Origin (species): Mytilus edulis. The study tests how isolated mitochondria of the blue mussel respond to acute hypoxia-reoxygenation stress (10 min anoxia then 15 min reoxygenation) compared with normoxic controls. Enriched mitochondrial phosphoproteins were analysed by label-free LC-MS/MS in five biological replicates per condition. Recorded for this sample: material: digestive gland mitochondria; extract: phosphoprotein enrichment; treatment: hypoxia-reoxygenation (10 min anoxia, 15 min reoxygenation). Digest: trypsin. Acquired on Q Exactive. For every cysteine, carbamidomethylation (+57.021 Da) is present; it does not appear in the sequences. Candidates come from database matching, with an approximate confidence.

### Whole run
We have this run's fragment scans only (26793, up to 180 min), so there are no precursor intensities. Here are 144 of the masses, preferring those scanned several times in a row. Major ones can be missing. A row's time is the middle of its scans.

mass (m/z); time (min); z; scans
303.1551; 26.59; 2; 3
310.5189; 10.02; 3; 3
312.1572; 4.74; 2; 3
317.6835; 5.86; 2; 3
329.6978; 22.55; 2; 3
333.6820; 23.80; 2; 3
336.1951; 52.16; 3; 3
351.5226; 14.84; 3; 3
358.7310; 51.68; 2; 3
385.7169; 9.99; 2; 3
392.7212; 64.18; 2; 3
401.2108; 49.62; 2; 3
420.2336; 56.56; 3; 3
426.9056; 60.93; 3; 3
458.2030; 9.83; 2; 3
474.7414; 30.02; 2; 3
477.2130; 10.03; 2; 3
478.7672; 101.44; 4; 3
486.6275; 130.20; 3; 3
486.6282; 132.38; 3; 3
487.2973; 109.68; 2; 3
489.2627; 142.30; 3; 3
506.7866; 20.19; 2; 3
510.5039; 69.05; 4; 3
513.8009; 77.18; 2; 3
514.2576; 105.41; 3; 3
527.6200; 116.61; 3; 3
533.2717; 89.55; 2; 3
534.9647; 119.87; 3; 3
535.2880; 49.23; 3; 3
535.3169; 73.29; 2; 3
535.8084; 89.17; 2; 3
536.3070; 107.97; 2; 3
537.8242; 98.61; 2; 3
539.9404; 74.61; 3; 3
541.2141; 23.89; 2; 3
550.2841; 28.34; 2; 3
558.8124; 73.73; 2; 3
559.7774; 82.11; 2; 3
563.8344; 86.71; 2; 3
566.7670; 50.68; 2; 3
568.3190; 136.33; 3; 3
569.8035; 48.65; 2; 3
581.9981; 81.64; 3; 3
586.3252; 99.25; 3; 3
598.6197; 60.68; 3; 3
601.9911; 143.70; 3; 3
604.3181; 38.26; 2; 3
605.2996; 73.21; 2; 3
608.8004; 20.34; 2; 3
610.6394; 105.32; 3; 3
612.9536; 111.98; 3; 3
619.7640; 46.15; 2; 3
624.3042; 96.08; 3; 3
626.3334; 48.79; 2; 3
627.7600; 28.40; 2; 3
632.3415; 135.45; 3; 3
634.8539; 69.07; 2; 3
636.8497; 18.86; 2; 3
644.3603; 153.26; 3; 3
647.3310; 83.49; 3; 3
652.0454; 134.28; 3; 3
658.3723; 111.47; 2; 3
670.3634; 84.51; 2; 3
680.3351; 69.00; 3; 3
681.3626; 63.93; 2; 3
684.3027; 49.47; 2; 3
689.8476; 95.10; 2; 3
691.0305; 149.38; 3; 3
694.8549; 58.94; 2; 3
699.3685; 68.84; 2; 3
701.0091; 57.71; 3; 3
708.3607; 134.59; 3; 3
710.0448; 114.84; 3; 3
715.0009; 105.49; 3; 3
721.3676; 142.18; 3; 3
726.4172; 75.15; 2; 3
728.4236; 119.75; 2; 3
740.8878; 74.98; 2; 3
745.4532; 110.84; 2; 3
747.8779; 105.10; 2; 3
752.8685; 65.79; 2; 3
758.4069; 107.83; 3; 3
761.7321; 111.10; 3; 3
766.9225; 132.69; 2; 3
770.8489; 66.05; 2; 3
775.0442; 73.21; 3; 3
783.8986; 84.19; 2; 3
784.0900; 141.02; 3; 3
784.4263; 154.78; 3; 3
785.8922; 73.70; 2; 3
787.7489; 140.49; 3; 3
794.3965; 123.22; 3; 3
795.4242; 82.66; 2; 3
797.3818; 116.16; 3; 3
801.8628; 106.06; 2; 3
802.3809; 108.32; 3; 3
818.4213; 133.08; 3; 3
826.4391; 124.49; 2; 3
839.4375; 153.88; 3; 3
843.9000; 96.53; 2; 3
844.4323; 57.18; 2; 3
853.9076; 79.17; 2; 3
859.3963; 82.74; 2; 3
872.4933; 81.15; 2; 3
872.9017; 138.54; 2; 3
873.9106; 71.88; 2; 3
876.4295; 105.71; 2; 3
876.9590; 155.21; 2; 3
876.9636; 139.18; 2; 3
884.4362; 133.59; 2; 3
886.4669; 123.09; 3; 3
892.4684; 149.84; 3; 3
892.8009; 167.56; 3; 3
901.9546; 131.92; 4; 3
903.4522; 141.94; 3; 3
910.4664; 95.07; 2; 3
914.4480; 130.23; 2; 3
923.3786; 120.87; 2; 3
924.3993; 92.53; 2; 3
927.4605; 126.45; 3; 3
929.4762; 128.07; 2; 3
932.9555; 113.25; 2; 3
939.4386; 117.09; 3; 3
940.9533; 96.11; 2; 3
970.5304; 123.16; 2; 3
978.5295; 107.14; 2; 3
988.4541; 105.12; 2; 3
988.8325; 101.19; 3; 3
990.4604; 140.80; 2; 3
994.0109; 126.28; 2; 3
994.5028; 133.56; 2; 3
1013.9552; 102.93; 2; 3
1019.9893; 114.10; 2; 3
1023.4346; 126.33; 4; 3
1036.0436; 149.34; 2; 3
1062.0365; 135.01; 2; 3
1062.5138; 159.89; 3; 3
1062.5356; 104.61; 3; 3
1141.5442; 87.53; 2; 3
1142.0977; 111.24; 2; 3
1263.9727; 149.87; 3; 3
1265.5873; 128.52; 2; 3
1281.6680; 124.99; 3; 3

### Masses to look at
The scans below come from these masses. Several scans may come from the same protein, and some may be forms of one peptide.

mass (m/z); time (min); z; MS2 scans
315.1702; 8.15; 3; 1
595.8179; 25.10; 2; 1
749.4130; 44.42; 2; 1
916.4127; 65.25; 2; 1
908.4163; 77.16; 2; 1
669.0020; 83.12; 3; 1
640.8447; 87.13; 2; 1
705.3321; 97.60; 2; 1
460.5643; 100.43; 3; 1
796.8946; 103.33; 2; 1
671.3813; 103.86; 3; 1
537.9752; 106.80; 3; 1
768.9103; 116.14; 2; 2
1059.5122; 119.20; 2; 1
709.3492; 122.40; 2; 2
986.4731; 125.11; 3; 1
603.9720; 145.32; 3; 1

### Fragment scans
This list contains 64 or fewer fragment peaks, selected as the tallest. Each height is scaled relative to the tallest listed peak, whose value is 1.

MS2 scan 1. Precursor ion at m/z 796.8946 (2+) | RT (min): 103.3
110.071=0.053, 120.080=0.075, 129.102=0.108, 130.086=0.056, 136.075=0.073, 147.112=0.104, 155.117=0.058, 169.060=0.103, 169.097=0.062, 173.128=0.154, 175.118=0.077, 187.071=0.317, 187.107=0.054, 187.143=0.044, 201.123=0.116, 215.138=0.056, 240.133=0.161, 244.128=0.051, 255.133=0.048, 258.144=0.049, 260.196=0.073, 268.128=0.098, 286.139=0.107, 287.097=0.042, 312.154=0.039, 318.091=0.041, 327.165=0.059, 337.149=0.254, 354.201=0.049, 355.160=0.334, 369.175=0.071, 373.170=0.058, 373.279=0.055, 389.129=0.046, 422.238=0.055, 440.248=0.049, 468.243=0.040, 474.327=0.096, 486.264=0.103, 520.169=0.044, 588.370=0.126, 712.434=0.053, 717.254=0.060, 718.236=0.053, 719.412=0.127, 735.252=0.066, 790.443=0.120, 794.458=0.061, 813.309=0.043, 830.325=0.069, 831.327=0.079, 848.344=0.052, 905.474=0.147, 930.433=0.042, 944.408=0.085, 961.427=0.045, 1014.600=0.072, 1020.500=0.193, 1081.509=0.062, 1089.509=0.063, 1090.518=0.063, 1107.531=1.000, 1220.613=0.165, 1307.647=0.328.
Candidates: {"EGVSISDDAMNTLIK": 0.99}
Ions assigned:
  129.102 y1-H2O
  130.086 y1-NH3
  147.112 y1
  169.060 b2-H2O
  169.097 int(VS-H2O)
  173.128 int(SI-CO)
  187.071 b2
  187.107 int(VS)
  187.143 int(TL-CO)
  201.123 int(SI)
  215.138 int(TL)
  244.128 int(GVS)
  258.144 a3
  260.196 y2
  268.128 b3-H2O
  286.139 b3
  318.091 int(SDD)
  355.160 b4-H2O
  373.170 b4
  373.279 y3
  389.129 int(SDDA)
  468.243 b5-H2O
  474.327 y4
  588.370 y5
  719.412 y6
  790.443 y7
  905.474 y8
  1020.500 y9
  1107.531 y10
  1220.613 y11
  1307.647 y12

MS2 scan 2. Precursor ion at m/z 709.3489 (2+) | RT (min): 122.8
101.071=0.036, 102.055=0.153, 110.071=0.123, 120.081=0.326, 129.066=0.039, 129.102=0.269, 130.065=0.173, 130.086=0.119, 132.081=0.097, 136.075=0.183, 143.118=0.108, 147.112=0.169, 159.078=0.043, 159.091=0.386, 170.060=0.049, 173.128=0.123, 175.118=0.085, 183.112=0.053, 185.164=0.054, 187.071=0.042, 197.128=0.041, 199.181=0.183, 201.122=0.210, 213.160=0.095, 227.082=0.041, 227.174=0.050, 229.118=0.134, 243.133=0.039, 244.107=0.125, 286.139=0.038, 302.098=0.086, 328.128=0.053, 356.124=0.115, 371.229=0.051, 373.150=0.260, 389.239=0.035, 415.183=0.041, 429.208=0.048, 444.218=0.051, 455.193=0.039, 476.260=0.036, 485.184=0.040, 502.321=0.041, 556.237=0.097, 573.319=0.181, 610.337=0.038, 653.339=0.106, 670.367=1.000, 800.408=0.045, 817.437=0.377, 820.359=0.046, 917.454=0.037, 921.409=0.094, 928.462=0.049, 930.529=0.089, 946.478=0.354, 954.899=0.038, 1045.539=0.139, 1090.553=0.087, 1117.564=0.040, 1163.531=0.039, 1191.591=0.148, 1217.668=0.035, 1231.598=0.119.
Candidates: {"WGEVEFPPPFGR": 0.99}
Ions assigned:
  102.055 Imm-E
  120.081 Imm-F
  159.078 int(GE-CO)
  159.091 Imm-W
  175.118 y1
  187.071 int(GE)
  201.122 int(EV-CO)
  229.118 int(EV)
  244.107 b2
  286.139 int(GEV)
  373.150 b3
  415.183 int(GEVE)
  476.260 y4
  573.319 y5
  653.339 y6-NH3
  670.367 y6
  800.408 y7-NH3
  817.437 y7
  928.462 y8-H2O
  946.478 y8
  1045.539 y9
  1231.598 y11

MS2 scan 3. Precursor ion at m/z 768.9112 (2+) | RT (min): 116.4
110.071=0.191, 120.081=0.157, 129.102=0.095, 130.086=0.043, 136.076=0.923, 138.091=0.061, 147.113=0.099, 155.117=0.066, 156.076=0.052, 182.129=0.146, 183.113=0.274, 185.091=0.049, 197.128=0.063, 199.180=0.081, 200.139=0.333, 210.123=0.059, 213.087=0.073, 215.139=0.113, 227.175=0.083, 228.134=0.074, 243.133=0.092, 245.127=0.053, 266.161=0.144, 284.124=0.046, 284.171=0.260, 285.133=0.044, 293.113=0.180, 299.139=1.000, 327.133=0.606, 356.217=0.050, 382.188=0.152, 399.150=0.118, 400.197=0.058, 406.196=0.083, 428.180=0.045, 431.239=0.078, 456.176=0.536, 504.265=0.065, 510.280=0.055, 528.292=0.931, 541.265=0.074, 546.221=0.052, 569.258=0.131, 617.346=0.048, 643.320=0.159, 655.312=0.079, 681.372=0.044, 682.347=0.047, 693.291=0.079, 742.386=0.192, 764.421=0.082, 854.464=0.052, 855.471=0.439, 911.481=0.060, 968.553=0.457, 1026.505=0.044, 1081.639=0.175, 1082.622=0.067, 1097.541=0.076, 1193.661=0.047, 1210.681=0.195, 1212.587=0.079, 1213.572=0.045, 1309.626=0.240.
Candidates: {"YYEIILVDPFHK": 0.99}
Ions assigned:
  110.071 Imm-H
  120.081 Imm-F
  129.102 y1-H2O
  130.086 y1-NH3
  136.076 Imm-Y
  147.113 y1
  185.091 int(DP-CO)
  199.180 int(II-CO)
  213.087 int(DP)
  215.139 int(EI-CO)
  227.175 int(II)
  243.133 int(EI)
  245.127 int(PF)
  266.161 y2-H2O
  284.171 y2
  285.133 int(FH)
  293.113 int(YE)
  299.139 a2
  327.133 b2
  356.217 int(EII)
  382.188 int(PFH)
  406.196 int(YEI)
  428.180 a3
  431.239 y3
  456.176 b3
  510.280 y4-H2O
  528.292 y4
  541.265 a4
  569.258 b4
  643.320 y5
  682.347 b5
  742.386 y6
  855.471 y7
  968.553 y8
  1081.639 y9
  1193.661 y10-NH3
  1210.681 y10

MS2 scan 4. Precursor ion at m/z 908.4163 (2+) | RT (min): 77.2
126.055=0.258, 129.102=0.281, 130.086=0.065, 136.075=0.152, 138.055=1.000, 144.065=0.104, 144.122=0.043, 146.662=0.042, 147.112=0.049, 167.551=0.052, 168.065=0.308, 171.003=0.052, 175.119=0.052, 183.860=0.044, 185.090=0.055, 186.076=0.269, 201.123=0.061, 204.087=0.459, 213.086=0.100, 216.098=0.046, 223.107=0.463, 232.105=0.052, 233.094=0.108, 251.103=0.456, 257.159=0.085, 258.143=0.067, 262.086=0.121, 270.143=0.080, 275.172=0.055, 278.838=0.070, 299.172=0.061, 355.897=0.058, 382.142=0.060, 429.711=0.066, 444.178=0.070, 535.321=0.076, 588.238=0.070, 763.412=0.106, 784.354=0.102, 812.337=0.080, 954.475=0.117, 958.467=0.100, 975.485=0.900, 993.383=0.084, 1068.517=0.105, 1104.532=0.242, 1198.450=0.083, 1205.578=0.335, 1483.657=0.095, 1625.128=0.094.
Candidates: {"SYMTQTEPDNNFLQK": 0.99}
Ions assigned:
  129.102 y1-H2O
  130.086 y1-NH3
  136.075 Imm-Y
  147.112 y1
  185.090 int(PD-CO)
  213.086 int(PD)
  223.107 a2
  233.094 b2-H2O
  251.103 b2
  257.159 y2-H2O
  258.143 y2-NH3
  275.172 y2
  382.142 b3
  535.321 y4
  588.238 int(PDNNF)
  763.412 y6
  958.467 y8-NH3
  975.485 y8
  1104.532 y9
  1205.578 y10

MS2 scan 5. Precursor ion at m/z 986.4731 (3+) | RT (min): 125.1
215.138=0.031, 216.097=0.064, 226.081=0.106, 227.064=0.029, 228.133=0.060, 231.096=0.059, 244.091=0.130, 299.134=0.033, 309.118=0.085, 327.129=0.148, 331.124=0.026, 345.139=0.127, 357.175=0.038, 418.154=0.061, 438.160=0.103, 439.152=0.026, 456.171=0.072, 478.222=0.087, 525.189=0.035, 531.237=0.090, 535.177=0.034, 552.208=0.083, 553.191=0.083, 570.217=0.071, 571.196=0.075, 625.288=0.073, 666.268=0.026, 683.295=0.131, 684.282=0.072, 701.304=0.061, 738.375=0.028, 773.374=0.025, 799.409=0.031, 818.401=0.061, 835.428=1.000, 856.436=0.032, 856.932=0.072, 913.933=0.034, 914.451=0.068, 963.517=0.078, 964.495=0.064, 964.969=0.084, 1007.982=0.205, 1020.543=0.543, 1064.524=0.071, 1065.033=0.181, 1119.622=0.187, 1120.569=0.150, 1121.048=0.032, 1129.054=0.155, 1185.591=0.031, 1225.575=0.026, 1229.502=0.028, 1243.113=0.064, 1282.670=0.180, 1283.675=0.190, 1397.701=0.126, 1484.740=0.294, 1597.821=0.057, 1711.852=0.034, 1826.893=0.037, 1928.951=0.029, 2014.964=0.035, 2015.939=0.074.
Candidates: {"ENTENIEISTDNLSDYVGKPLFTSDR": 0.99}
Ions assigned:
  216.097 a2
  226.081 b2-H2O
  227.064 b2-NH3
  228.133 int(NI)
  231.096 int(TE)
  244.091 b2
  327.129 b3-H2O
  331.124 int(TDN)
  345.139 b3
  357.175 int(ENI)
  418.154 int(STDN)
  456.171 b4-H2O
  478.222 y4
  570.217 b5-H2O
  571.196 b5-NH3
  625.288 y5
  683.295 b6-H2O
  684.282 b6-NH3
  701.304 b6
  738.375 y6
  799.409 y14^2+
  818.401 y7-NH3
  835.428 y7
  856.436 y15^2+
  913.933 y16^2+
  963.517 y8
  1007.982 y18^2+
  1020.543 y9
  1064.524 y19^2+
  1119.622 y10
  1129.054 y20^2+
  1185.591 y21^2+
  1229.502 b11-NH3
  1282.670 y11
  1283.675 y11 isotope
  1397.701 y12
  1484.740 y13
  1597.821 y14
  1711.852 y15
  1826.893 y16
  2014.964 y18

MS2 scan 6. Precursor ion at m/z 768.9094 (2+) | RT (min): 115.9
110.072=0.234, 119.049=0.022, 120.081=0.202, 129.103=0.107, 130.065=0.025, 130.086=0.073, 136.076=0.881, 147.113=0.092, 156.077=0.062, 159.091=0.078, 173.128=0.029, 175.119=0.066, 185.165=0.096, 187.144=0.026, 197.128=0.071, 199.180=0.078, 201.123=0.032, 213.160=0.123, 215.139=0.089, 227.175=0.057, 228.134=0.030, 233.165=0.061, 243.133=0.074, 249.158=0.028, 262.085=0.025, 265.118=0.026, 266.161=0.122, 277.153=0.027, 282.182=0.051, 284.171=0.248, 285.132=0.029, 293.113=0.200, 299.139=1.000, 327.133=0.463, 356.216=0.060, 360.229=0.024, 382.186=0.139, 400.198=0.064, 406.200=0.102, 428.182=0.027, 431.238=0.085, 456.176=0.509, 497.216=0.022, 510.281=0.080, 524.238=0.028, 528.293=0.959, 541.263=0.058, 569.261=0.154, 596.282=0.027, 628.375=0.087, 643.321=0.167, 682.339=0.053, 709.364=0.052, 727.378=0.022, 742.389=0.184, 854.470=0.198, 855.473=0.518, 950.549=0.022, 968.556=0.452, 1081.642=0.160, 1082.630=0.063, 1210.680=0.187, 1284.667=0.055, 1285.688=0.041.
Same precursor as scan 3. The peaks in common include scan 3's y3, y4, y5, y6, y7, y8, y9 and y10.
Candidates: {"YYEIILVDPFHK": 0.99}
Ions assigned:
  110.072 Imm-H
  120.081 Imm-F
  129.103 y1-H2O
  130.086 y1-NH3
  136.076 Imm-Y
  147.113 y1
  185.165 int(LV-CO)
  199.180 int(II-CO)
  213.160 int(LV)
  215.139 int(EI-CO)
  227.175 int(II)
  243.133 int(EI)
  265.118 int(YE-CO)
  266.161 y2-H2O
  284.171 y2
  285.132 int(FH)
  293.113 int(YE)
  299.139 a2
  327.133 b2
  356.216 int(EII)
  382.186 int(PFH)
  406.200 int(YEI)
  428.182 a3
  431.238 y3
  456.176 b3
  497.216 int(DPFH)
  510.281 y4-H2O
  528.293 y4
  541.263 a4
  569.261 b4
  643.321 y5
  682.339 b5
  742.389 y6
  855.473 y7
  950.549 y8-H2O
  968.556 y8
  1081.642 y9
  1210.680 y10

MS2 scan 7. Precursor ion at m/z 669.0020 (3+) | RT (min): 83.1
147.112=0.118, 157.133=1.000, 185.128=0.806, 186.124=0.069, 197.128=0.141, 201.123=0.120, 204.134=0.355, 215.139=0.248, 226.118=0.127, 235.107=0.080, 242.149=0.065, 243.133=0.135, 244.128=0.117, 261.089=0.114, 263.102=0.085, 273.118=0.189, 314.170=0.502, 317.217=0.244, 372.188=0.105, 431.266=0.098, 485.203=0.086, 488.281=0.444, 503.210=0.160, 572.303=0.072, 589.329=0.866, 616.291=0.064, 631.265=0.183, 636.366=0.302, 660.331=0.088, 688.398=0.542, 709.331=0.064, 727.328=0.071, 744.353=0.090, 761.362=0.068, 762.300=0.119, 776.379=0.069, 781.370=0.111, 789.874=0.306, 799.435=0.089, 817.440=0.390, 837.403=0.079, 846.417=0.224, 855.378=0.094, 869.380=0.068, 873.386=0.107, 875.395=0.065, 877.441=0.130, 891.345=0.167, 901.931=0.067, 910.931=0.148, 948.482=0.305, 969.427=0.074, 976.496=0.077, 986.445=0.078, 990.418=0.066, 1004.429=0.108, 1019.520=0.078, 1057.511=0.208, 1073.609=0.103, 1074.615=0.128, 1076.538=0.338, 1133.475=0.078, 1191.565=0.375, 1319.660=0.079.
Candidates: {"ALEIGSDKDGAMEVTGNLGK": 0.99}
Ions assigned:
  147.112 y1
  157.133 a2
  185.128 b2
  186.124 y2-H2O
  201.123 int(VT)
  204.134 y2
  215.139 int(LE-CO)
  243.133 int(LE)
  244.128 int(DK)
  261.089 int(ME)
  273.118 int(TGN)
  314.170 b3
  317.217 y3
  372.188 int(KDGA)
  488.281 y5
  572.303 y6-NH3
  589.329 y6
  660.331 y13^2+
  688.398 y7
  709.331 y14-NH3^2+
  761.362 y15^2+
  789.874 y16^2+
  799.435 y8-H2O
  817.440 y8
  837.403 y17-H2O^2+
  846.417 y17^2+
  901.931 y18-H2O^2+
  910.931 y18^2+
  948.482 y9
  1019.520 y10
  1057.511 b11
  1076.538 y11
  1191.565 y12
  1319.660 y13

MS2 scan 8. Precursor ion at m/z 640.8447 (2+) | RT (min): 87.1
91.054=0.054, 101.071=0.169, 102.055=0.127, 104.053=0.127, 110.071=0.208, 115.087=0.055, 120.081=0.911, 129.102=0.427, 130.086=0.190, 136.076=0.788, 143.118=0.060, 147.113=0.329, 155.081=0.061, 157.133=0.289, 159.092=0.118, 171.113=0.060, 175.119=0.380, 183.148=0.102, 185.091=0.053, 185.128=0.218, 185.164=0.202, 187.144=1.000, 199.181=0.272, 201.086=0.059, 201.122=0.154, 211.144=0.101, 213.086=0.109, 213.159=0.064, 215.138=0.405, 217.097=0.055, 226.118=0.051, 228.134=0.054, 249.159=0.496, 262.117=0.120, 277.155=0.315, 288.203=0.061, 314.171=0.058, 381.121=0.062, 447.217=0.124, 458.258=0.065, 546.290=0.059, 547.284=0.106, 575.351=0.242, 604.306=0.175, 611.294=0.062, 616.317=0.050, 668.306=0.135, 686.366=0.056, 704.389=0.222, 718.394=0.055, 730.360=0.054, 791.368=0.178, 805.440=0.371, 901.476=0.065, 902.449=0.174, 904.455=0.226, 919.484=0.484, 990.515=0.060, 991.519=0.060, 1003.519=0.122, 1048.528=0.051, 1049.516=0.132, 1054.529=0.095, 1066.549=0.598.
Candidates: {"TLFNTESSILR": 0.99}
Ions assigned:
  102.055 Imm-E
  120.081 Imm-F
  175.119 y1
  187.144 a2
  201.122 int(SI)
  215.138 b2
  262.117 int(FN)
  288.203 y2
  575.351 y5
  704.389 y6
  805.440 y7
  901.476 y8-H2O
  902.449 y8-NH3
  919.484 y8
  1049.516 y9-NH3
  1066.549 y9

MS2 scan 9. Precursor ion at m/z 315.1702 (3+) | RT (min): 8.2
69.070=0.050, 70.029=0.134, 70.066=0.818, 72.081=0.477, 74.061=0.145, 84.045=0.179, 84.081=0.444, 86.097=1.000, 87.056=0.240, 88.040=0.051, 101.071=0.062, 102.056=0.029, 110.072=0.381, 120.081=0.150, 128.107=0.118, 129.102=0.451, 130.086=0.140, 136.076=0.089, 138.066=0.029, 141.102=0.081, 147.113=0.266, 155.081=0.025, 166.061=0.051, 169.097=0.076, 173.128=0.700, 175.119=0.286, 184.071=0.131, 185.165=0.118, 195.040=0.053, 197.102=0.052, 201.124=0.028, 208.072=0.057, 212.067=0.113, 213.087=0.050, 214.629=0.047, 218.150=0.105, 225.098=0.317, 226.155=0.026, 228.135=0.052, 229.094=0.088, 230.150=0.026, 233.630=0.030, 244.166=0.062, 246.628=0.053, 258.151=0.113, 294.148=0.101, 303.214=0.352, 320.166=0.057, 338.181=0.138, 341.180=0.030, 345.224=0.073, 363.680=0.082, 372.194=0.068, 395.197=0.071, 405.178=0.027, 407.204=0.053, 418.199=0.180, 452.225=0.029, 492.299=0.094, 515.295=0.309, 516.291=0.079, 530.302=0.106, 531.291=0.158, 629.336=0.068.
Candidates: {"SINNPDKR": 0.98}
Ions assigned:
  70.066 Imm-P
  84.081 Imm-K-NH3
  86.097 Imm-L/I
  87.056 Imm-N
  88.040 Imm-D
  173.128 a2
  175.119 y1
  201.124 b2
  258.151 y4^2+
  303.214 y2
  341.180 int(PDK)
  363.680 y6-NH3^2+
  372.194 y6^2+
  515.295 y4
  629.336 y5

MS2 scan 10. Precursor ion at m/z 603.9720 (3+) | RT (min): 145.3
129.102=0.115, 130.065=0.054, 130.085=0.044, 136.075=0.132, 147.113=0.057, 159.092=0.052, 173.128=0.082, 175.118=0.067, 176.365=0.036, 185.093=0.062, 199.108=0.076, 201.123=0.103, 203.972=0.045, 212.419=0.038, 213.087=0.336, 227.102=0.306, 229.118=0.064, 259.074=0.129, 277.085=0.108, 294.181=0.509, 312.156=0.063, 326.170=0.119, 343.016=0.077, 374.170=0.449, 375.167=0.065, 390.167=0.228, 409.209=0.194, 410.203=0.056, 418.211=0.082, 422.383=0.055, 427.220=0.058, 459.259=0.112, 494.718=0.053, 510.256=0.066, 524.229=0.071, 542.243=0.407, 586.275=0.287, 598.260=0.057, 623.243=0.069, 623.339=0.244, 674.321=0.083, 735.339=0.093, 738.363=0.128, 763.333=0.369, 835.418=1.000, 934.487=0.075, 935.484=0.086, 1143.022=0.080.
Candidates: {"EM[+15.9949]IPEFIVPDLTDFK": 0.99}
Ions assigned:
  129.102 y1-H2O
  130.085 y1-NH3
  147.113 y1
  199.108 int(PE-CO)
  201.123 int(DL-CO)
  213.087 b2-CH4SO
  227.102 int(PE)
  229.118 int(DL)
  259.074 b2-H2O
  277.085 b2
  294.181 y2
  312.156 int(VPD)
  326.170 b3-CH4SO
  374.170 int(PEF)
  390.167 b3
  409.209 y3
  418.211 y7^2+
  427.220 int(PDLT)
  510.256 y4
  542.243 int(PDLTD)
  598.260 b5-H2O
  623.339 y5
  735.339 a6
  738.363 y6
  763.333 b6
  835.418 y7
  934.487 y8
  935.484 y8 isotope

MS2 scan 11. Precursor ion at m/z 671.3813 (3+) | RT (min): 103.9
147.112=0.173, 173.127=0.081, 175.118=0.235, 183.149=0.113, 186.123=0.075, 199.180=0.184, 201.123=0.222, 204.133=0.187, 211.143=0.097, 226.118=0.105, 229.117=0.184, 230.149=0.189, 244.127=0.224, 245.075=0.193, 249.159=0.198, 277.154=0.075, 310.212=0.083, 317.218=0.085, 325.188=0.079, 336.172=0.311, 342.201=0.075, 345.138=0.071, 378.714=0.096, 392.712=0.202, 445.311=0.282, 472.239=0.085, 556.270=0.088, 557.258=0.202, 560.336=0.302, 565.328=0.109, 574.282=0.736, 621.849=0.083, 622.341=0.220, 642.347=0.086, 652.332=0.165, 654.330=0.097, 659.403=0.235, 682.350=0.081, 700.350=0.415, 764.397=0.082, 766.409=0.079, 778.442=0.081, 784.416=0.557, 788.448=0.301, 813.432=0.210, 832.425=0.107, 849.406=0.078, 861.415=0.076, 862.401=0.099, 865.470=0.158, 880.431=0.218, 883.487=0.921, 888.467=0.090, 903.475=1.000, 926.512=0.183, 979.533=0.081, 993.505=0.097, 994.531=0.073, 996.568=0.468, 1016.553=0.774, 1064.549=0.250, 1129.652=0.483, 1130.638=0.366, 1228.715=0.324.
Candidates: {"TKTENPLVLIDEVDKIGK": 0.99}
Ions assigned:
  147.112 y1
  183.149 int(PL-CO)
  186.123 y2-H2O
  201.123 int(ID-CO)
  204.133 y2
  211.143 int(PL)
  229.117 int(ID)
  230.149 b2
  244.127 int(DK)
  245.075 int(DE)
  310.212 int(PLV)
  317.218 y3
  325.188 int(NPL)
  336.172 b6^2+
  342.201 int(LID)
  345.138 int(TEN)
  392.712 b7^2+
  445.311 y4
  472.239 int(EVDK)
  556.270 b5-H2O
  557.258 b5-NH3
  560.336 y5
  565.328 y10^2+
  574.282 b5
  659.403 y6
  766.409 b7-H2O
  784.416 b7
  788.448 y7
  865.470 b8-H2O
  883.487 b8
  903.475 y8
  979.533 b9-NH3
  996.568 b9
  1016.553 y9
  1129.652 y10
  1228.715 y11

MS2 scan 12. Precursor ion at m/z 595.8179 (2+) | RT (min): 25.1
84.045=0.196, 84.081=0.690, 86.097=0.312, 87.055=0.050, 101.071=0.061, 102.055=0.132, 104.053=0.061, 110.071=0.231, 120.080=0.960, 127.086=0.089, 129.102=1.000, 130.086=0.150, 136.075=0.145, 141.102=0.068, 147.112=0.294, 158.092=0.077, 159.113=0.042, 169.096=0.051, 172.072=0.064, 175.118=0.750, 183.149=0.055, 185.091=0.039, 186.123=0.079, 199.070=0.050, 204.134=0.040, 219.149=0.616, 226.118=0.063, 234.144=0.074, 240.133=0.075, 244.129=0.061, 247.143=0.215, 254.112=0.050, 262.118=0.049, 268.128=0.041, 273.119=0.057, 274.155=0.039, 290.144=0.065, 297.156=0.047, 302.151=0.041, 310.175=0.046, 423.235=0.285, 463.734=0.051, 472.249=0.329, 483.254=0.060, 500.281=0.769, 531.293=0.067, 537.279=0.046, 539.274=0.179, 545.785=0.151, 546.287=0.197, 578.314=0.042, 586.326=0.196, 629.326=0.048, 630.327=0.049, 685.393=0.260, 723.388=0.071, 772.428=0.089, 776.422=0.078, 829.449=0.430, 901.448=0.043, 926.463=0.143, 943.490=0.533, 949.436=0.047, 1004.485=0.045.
Candidates: no reliable match

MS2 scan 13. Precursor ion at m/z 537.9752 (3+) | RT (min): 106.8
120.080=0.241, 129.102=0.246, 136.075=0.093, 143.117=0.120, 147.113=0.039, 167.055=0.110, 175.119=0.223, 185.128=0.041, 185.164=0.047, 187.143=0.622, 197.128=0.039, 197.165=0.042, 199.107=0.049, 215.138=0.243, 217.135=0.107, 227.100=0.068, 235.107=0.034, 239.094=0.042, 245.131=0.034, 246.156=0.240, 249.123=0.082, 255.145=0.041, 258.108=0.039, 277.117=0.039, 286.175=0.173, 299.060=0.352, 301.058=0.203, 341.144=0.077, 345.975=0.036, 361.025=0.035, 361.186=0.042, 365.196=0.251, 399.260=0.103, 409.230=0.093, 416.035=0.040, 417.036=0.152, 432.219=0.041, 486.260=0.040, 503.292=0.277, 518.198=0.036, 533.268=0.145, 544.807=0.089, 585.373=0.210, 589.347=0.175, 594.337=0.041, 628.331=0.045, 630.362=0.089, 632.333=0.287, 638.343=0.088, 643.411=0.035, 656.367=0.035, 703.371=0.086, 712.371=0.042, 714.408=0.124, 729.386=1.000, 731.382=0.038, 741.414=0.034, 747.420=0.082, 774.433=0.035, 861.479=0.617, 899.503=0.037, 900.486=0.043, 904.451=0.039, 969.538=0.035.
Candidates: {"TIAIIAEGIPENLTR via the M+1 peak": 0.99}
Ions assigned:
  175.119 y1
  185.128 int(IA)
  187.143 a2
  197.128 b2-H2O
  199.107 int(PE-CO)
  215.138 b2
  227.100 int(PE)
  258.108 int(AEG)
  286.175 b3
  341.144 int(PEN)
  365.196 y6^2+
  399.260 b4
  486.260 y4-NH3
  503.292 y4
  632.333 y5
  729.386 y6

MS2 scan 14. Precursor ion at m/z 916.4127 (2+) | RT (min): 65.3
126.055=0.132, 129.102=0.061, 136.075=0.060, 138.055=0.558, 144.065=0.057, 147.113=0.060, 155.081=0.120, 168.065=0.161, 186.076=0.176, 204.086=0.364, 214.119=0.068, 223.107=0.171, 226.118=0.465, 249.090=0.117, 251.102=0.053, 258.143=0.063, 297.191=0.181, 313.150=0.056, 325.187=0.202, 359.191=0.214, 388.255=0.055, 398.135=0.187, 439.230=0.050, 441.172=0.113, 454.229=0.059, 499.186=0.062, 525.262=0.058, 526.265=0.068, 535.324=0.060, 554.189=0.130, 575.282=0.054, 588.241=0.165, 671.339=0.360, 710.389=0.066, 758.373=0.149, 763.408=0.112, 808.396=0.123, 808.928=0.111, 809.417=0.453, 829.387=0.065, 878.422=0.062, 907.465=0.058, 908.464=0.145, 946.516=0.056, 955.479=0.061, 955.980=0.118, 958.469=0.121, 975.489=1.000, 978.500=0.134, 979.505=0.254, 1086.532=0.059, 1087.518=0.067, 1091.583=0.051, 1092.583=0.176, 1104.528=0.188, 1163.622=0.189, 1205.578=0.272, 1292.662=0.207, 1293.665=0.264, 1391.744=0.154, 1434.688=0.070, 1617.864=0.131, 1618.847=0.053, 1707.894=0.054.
Against scan 4, this peptide measures about 15.99 Da heavier. Recurring here: that scan's b2, y1, y4, y6, y8, y9 and y10. Shifted by that mass: scan 4's b3 to 398.135.
Candidates: {"SYM[+15.9949]TQTEPDNNFLQK": 0.99}
Ions assigned:
  129.102 y1-H2O
  136.075 Imm-Y
  147.113 y1
  223.107 a2
  251.102 b2
  258.143 y2-NH3
  388.255 y3
  398.135 b3
  441.172 int(PDNN)
  499.186 b4
  535.324 y4
  588.241 int(PDNNF)
  763.408 y6
  958.469 y8-NH3
  975.489 y8
  1104.528 y9
  1205.578 y10
  1434.688 y12
Probable second peptide in the scan: VNPGAVEAIAVHPTNPDK [z=2] - b2 214.119, y3 359.191, b5 439.230, y6 671.339, y7 808.396, y8 907.465, y9 978.500, y10 1091.583

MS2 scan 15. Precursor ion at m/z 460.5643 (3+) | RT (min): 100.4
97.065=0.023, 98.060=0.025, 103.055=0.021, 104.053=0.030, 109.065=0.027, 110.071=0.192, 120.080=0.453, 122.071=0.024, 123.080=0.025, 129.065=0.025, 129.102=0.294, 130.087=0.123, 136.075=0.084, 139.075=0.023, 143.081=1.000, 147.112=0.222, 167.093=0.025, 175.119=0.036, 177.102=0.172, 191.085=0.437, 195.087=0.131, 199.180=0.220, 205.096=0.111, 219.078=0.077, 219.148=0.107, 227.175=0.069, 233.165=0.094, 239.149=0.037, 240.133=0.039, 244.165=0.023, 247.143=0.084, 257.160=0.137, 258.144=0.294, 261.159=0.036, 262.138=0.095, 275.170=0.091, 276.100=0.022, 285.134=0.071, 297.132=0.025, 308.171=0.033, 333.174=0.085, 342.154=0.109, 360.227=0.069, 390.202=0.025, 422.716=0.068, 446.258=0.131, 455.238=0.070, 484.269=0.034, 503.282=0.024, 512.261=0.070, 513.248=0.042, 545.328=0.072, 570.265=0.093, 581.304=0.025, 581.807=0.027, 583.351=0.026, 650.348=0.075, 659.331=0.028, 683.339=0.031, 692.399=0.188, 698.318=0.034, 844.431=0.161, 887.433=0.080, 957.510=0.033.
Candidates: {"SMGFIGHFLDQK": 0.99}
Ions assigned:
  104.053 Imm-M
  110.071 Imm-H
  120.080 Imm-F
  129.102 y1-H2O
  130.087 y1-NH3
  147.112 y1
  191.085 a2
  219.078 b2
  257.160 y2-H2O
  258.144 y2-NH3
  275.170 y2
  276.100 b3
  308.171 int(IGH)
  342.154 int(GHF)
  390.202 y3
  422.716 y7^2+
  455.238 int(FIGH)
  503.282 y4
  581.304 y10^2+
  581.807 y10^2+ isotope
  650.348 y5
  844.431 y7
  957.510 y8
Probable second peptide in the scan: LLFVLADK [z=2] - b2 227.175, y2 262.138, y3 333.174, y4 446.258, y5 545.328, y6 692.399

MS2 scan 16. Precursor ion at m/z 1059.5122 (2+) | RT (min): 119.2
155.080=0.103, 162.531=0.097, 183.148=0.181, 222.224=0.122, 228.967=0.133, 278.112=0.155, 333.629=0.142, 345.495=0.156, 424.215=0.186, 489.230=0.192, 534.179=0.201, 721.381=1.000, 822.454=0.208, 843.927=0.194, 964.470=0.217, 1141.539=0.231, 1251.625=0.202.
Candidates: {"YNPLYDTMINATPSIYNK": 0.60}
Ions assigned:
  278.112 b2
  424.215 y3
  721.381 y6
  1251.625 y11

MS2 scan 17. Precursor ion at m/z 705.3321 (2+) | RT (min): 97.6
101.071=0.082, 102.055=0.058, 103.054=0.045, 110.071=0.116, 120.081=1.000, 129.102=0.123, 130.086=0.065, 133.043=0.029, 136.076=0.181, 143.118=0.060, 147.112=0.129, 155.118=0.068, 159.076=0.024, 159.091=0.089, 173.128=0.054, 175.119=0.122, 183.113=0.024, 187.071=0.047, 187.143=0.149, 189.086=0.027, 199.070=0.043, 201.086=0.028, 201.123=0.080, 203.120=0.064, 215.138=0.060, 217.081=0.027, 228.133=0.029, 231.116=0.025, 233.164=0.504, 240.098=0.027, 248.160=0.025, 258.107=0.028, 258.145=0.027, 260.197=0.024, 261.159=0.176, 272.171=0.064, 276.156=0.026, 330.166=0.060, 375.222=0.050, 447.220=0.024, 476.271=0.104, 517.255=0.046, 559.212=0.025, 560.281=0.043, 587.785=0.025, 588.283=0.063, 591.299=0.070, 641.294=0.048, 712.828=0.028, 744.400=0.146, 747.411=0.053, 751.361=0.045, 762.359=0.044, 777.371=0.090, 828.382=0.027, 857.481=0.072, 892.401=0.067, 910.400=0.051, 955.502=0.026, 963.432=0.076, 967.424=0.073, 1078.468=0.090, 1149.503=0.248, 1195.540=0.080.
Candidates: {"FLADADWDTVEK": 0.99}
Ions assigned:
  102.055 Imm-E
  120.081 Imm-F
  129.102 y1-H2O
  130.086 y1-NH3
  147.112 y1
  159.076 int(AD-CO)
  159.091 Imm-W
  173.128 int(TV-CO)
  183.113 int(TV-H2O)
  187.071 int(AD)
  189.086 int(DT-CO)
  199.070 int(DT-H2O)
  201.123 int(TV)
  217.081 int(DT)
  233.164 a2
  258.107 int(ADA)
  258.145 y2-H2O
  261.159 b2
  276.156 y2
  330.166 int(TVE)
  375.222 y3
  447.220 b4
  476.271 y4
  591.299 y5
  777.371 y6
  892.401 y7
  963.432 y8
  1078.468 y9
  1149.503 y10

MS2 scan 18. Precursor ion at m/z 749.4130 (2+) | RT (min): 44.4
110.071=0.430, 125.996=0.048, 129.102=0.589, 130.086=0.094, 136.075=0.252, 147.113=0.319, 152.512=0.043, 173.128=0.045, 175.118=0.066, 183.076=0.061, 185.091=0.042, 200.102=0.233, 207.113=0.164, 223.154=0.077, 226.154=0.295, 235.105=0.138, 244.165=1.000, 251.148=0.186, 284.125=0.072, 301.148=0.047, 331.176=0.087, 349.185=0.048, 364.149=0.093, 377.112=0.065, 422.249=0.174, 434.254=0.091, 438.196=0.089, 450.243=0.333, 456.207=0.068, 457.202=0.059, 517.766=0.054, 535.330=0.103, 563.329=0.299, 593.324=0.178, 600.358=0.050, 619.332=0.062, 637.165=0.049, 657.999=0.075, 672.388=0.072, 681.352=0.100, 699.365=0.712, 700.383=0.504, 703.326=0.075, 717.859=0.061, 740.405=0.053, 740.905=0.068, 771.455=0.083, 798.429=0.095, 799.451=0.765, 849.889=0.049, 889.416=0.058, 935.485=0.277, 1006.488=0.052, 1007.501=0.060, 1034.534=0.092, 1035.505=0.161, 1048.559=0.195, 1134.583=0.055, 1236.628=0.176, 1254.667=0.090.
Candidates: {"AQLHLHVPEGATPK": 0.99}
Ions assigned:
  110.071 Imm-H
  129.102 y1-H2O
  130.086 y1-NH3
  147.113 y1
  183.076 b2-NH3
  200.102 b2
  223.154 int(LH-CO)
  226.154 y2-H2O
  244.165 y2
  251.148 int(LH)
  284.125 int(PEG)
  422.249 a4
  450.243 b4
  456.207 int(PEGAT)
  535.330 a5
  563.329 b5
  593.324 y11^2+
  672.388 a6
  681.352 y7-H2O
  699.365 y7
  700.383 b6
  740.405 precursor-H2O^2+
  740.905 precursor-NH3^2+
  771.455 a7
  798.429 y8
  799.451 b7
  935.485 y9
  1048.559 y10
  1236.628 b12-H2O
  1254.667 b12

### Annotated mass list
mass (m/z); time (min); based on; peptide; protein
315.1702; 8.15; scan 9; SINNPDKR; ATP citrate synthase (A0A8S3TIU1)
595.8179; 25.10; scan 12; no label; -
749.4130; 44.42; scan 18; AQLHLHVPEGATPK; Lon protease homolog, mitochondrial (A0A8S3PXH2)
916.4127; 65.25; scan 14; SYM[+15.9949]TQTEPDNNFLQK; Lon protease homolog, mitochondrial (A0A8S3PXH2)
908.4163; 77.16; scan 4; SYMTQTEPDNNFLQK; Lon protease homolog, mitochondrial (A0A8S3PXH2)
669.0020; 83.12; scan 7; ALEIGSDKDGAMEVTGNLGK; Lon protease homolog, mitochondrial (A0A8S3PXH2)
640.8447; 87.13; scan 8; TLFNTESSILR; CTP synthase (A0A8S3V6Z6)
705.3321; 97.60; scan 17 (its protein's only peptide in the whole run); FLADADWDTVEK; SLC9A10_11 (A0A8S3QY82) (rests on one peptide)
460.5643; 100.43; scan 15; SMGFIGHFLDQK; ATP citrate synthase (A0A8S3TIU1)
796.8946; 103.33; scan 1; EGVSISDDAMNTLIK; Lon protease homolog, mitochondrial (A0A8S3PXH2)
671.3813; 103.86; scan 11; TKTENPLVLIDEVDKIGK; Lon protease homolog, mitochondrial (A0A8S3PXH2)
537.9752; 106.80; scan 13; TIAIIAEGIPENLTR via the M+1 peak; ATP citrate synthase (A0A8S3TIU1)
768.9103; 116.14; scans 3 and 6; YYEIILVDPFHK; Ribosomal protein L15 (A0A8S3VI04)
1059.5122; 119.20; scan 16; YNPLYDTMINATPSIYNK (uncertain); Uncharacterized protein (A0A8S3T8V8), if the peptide is right
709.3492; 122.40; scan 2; WGEVEFPPPFGR; ATP citrate synthase (A0A8S3TIU1)
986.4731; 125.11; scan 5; ENTENIEISTDNLSDYVGKPLFTSDR; Lon protease homolog, mitochondrial (A0A8S3PXH2)
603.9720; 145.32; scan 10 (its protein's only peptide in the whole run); EM[+15.9949]IPEFIVPDLTDFK; MRPL41 (A0A8S3PQF6) (rests on one peptide)

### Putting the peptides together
- Scans 1, 4, 5, 7, 11, 14 and 18: 6 peptides of Lon protease homolog, mitochondrial (MEDL_3219, A0A8S3PXH2). These scans cover residues 673-690, 780-794, 823-848, 880-899 and 914-942 of its 1042 residues.
- Scans 2, 9, 13 and 15: 4 peptides of ATP citrate synthase (MEDL_46335, A0A8S3TIU1). These scans cover residues 319-330, 669-683, 1055-1062 and 1118-1129 of its 1161 residues.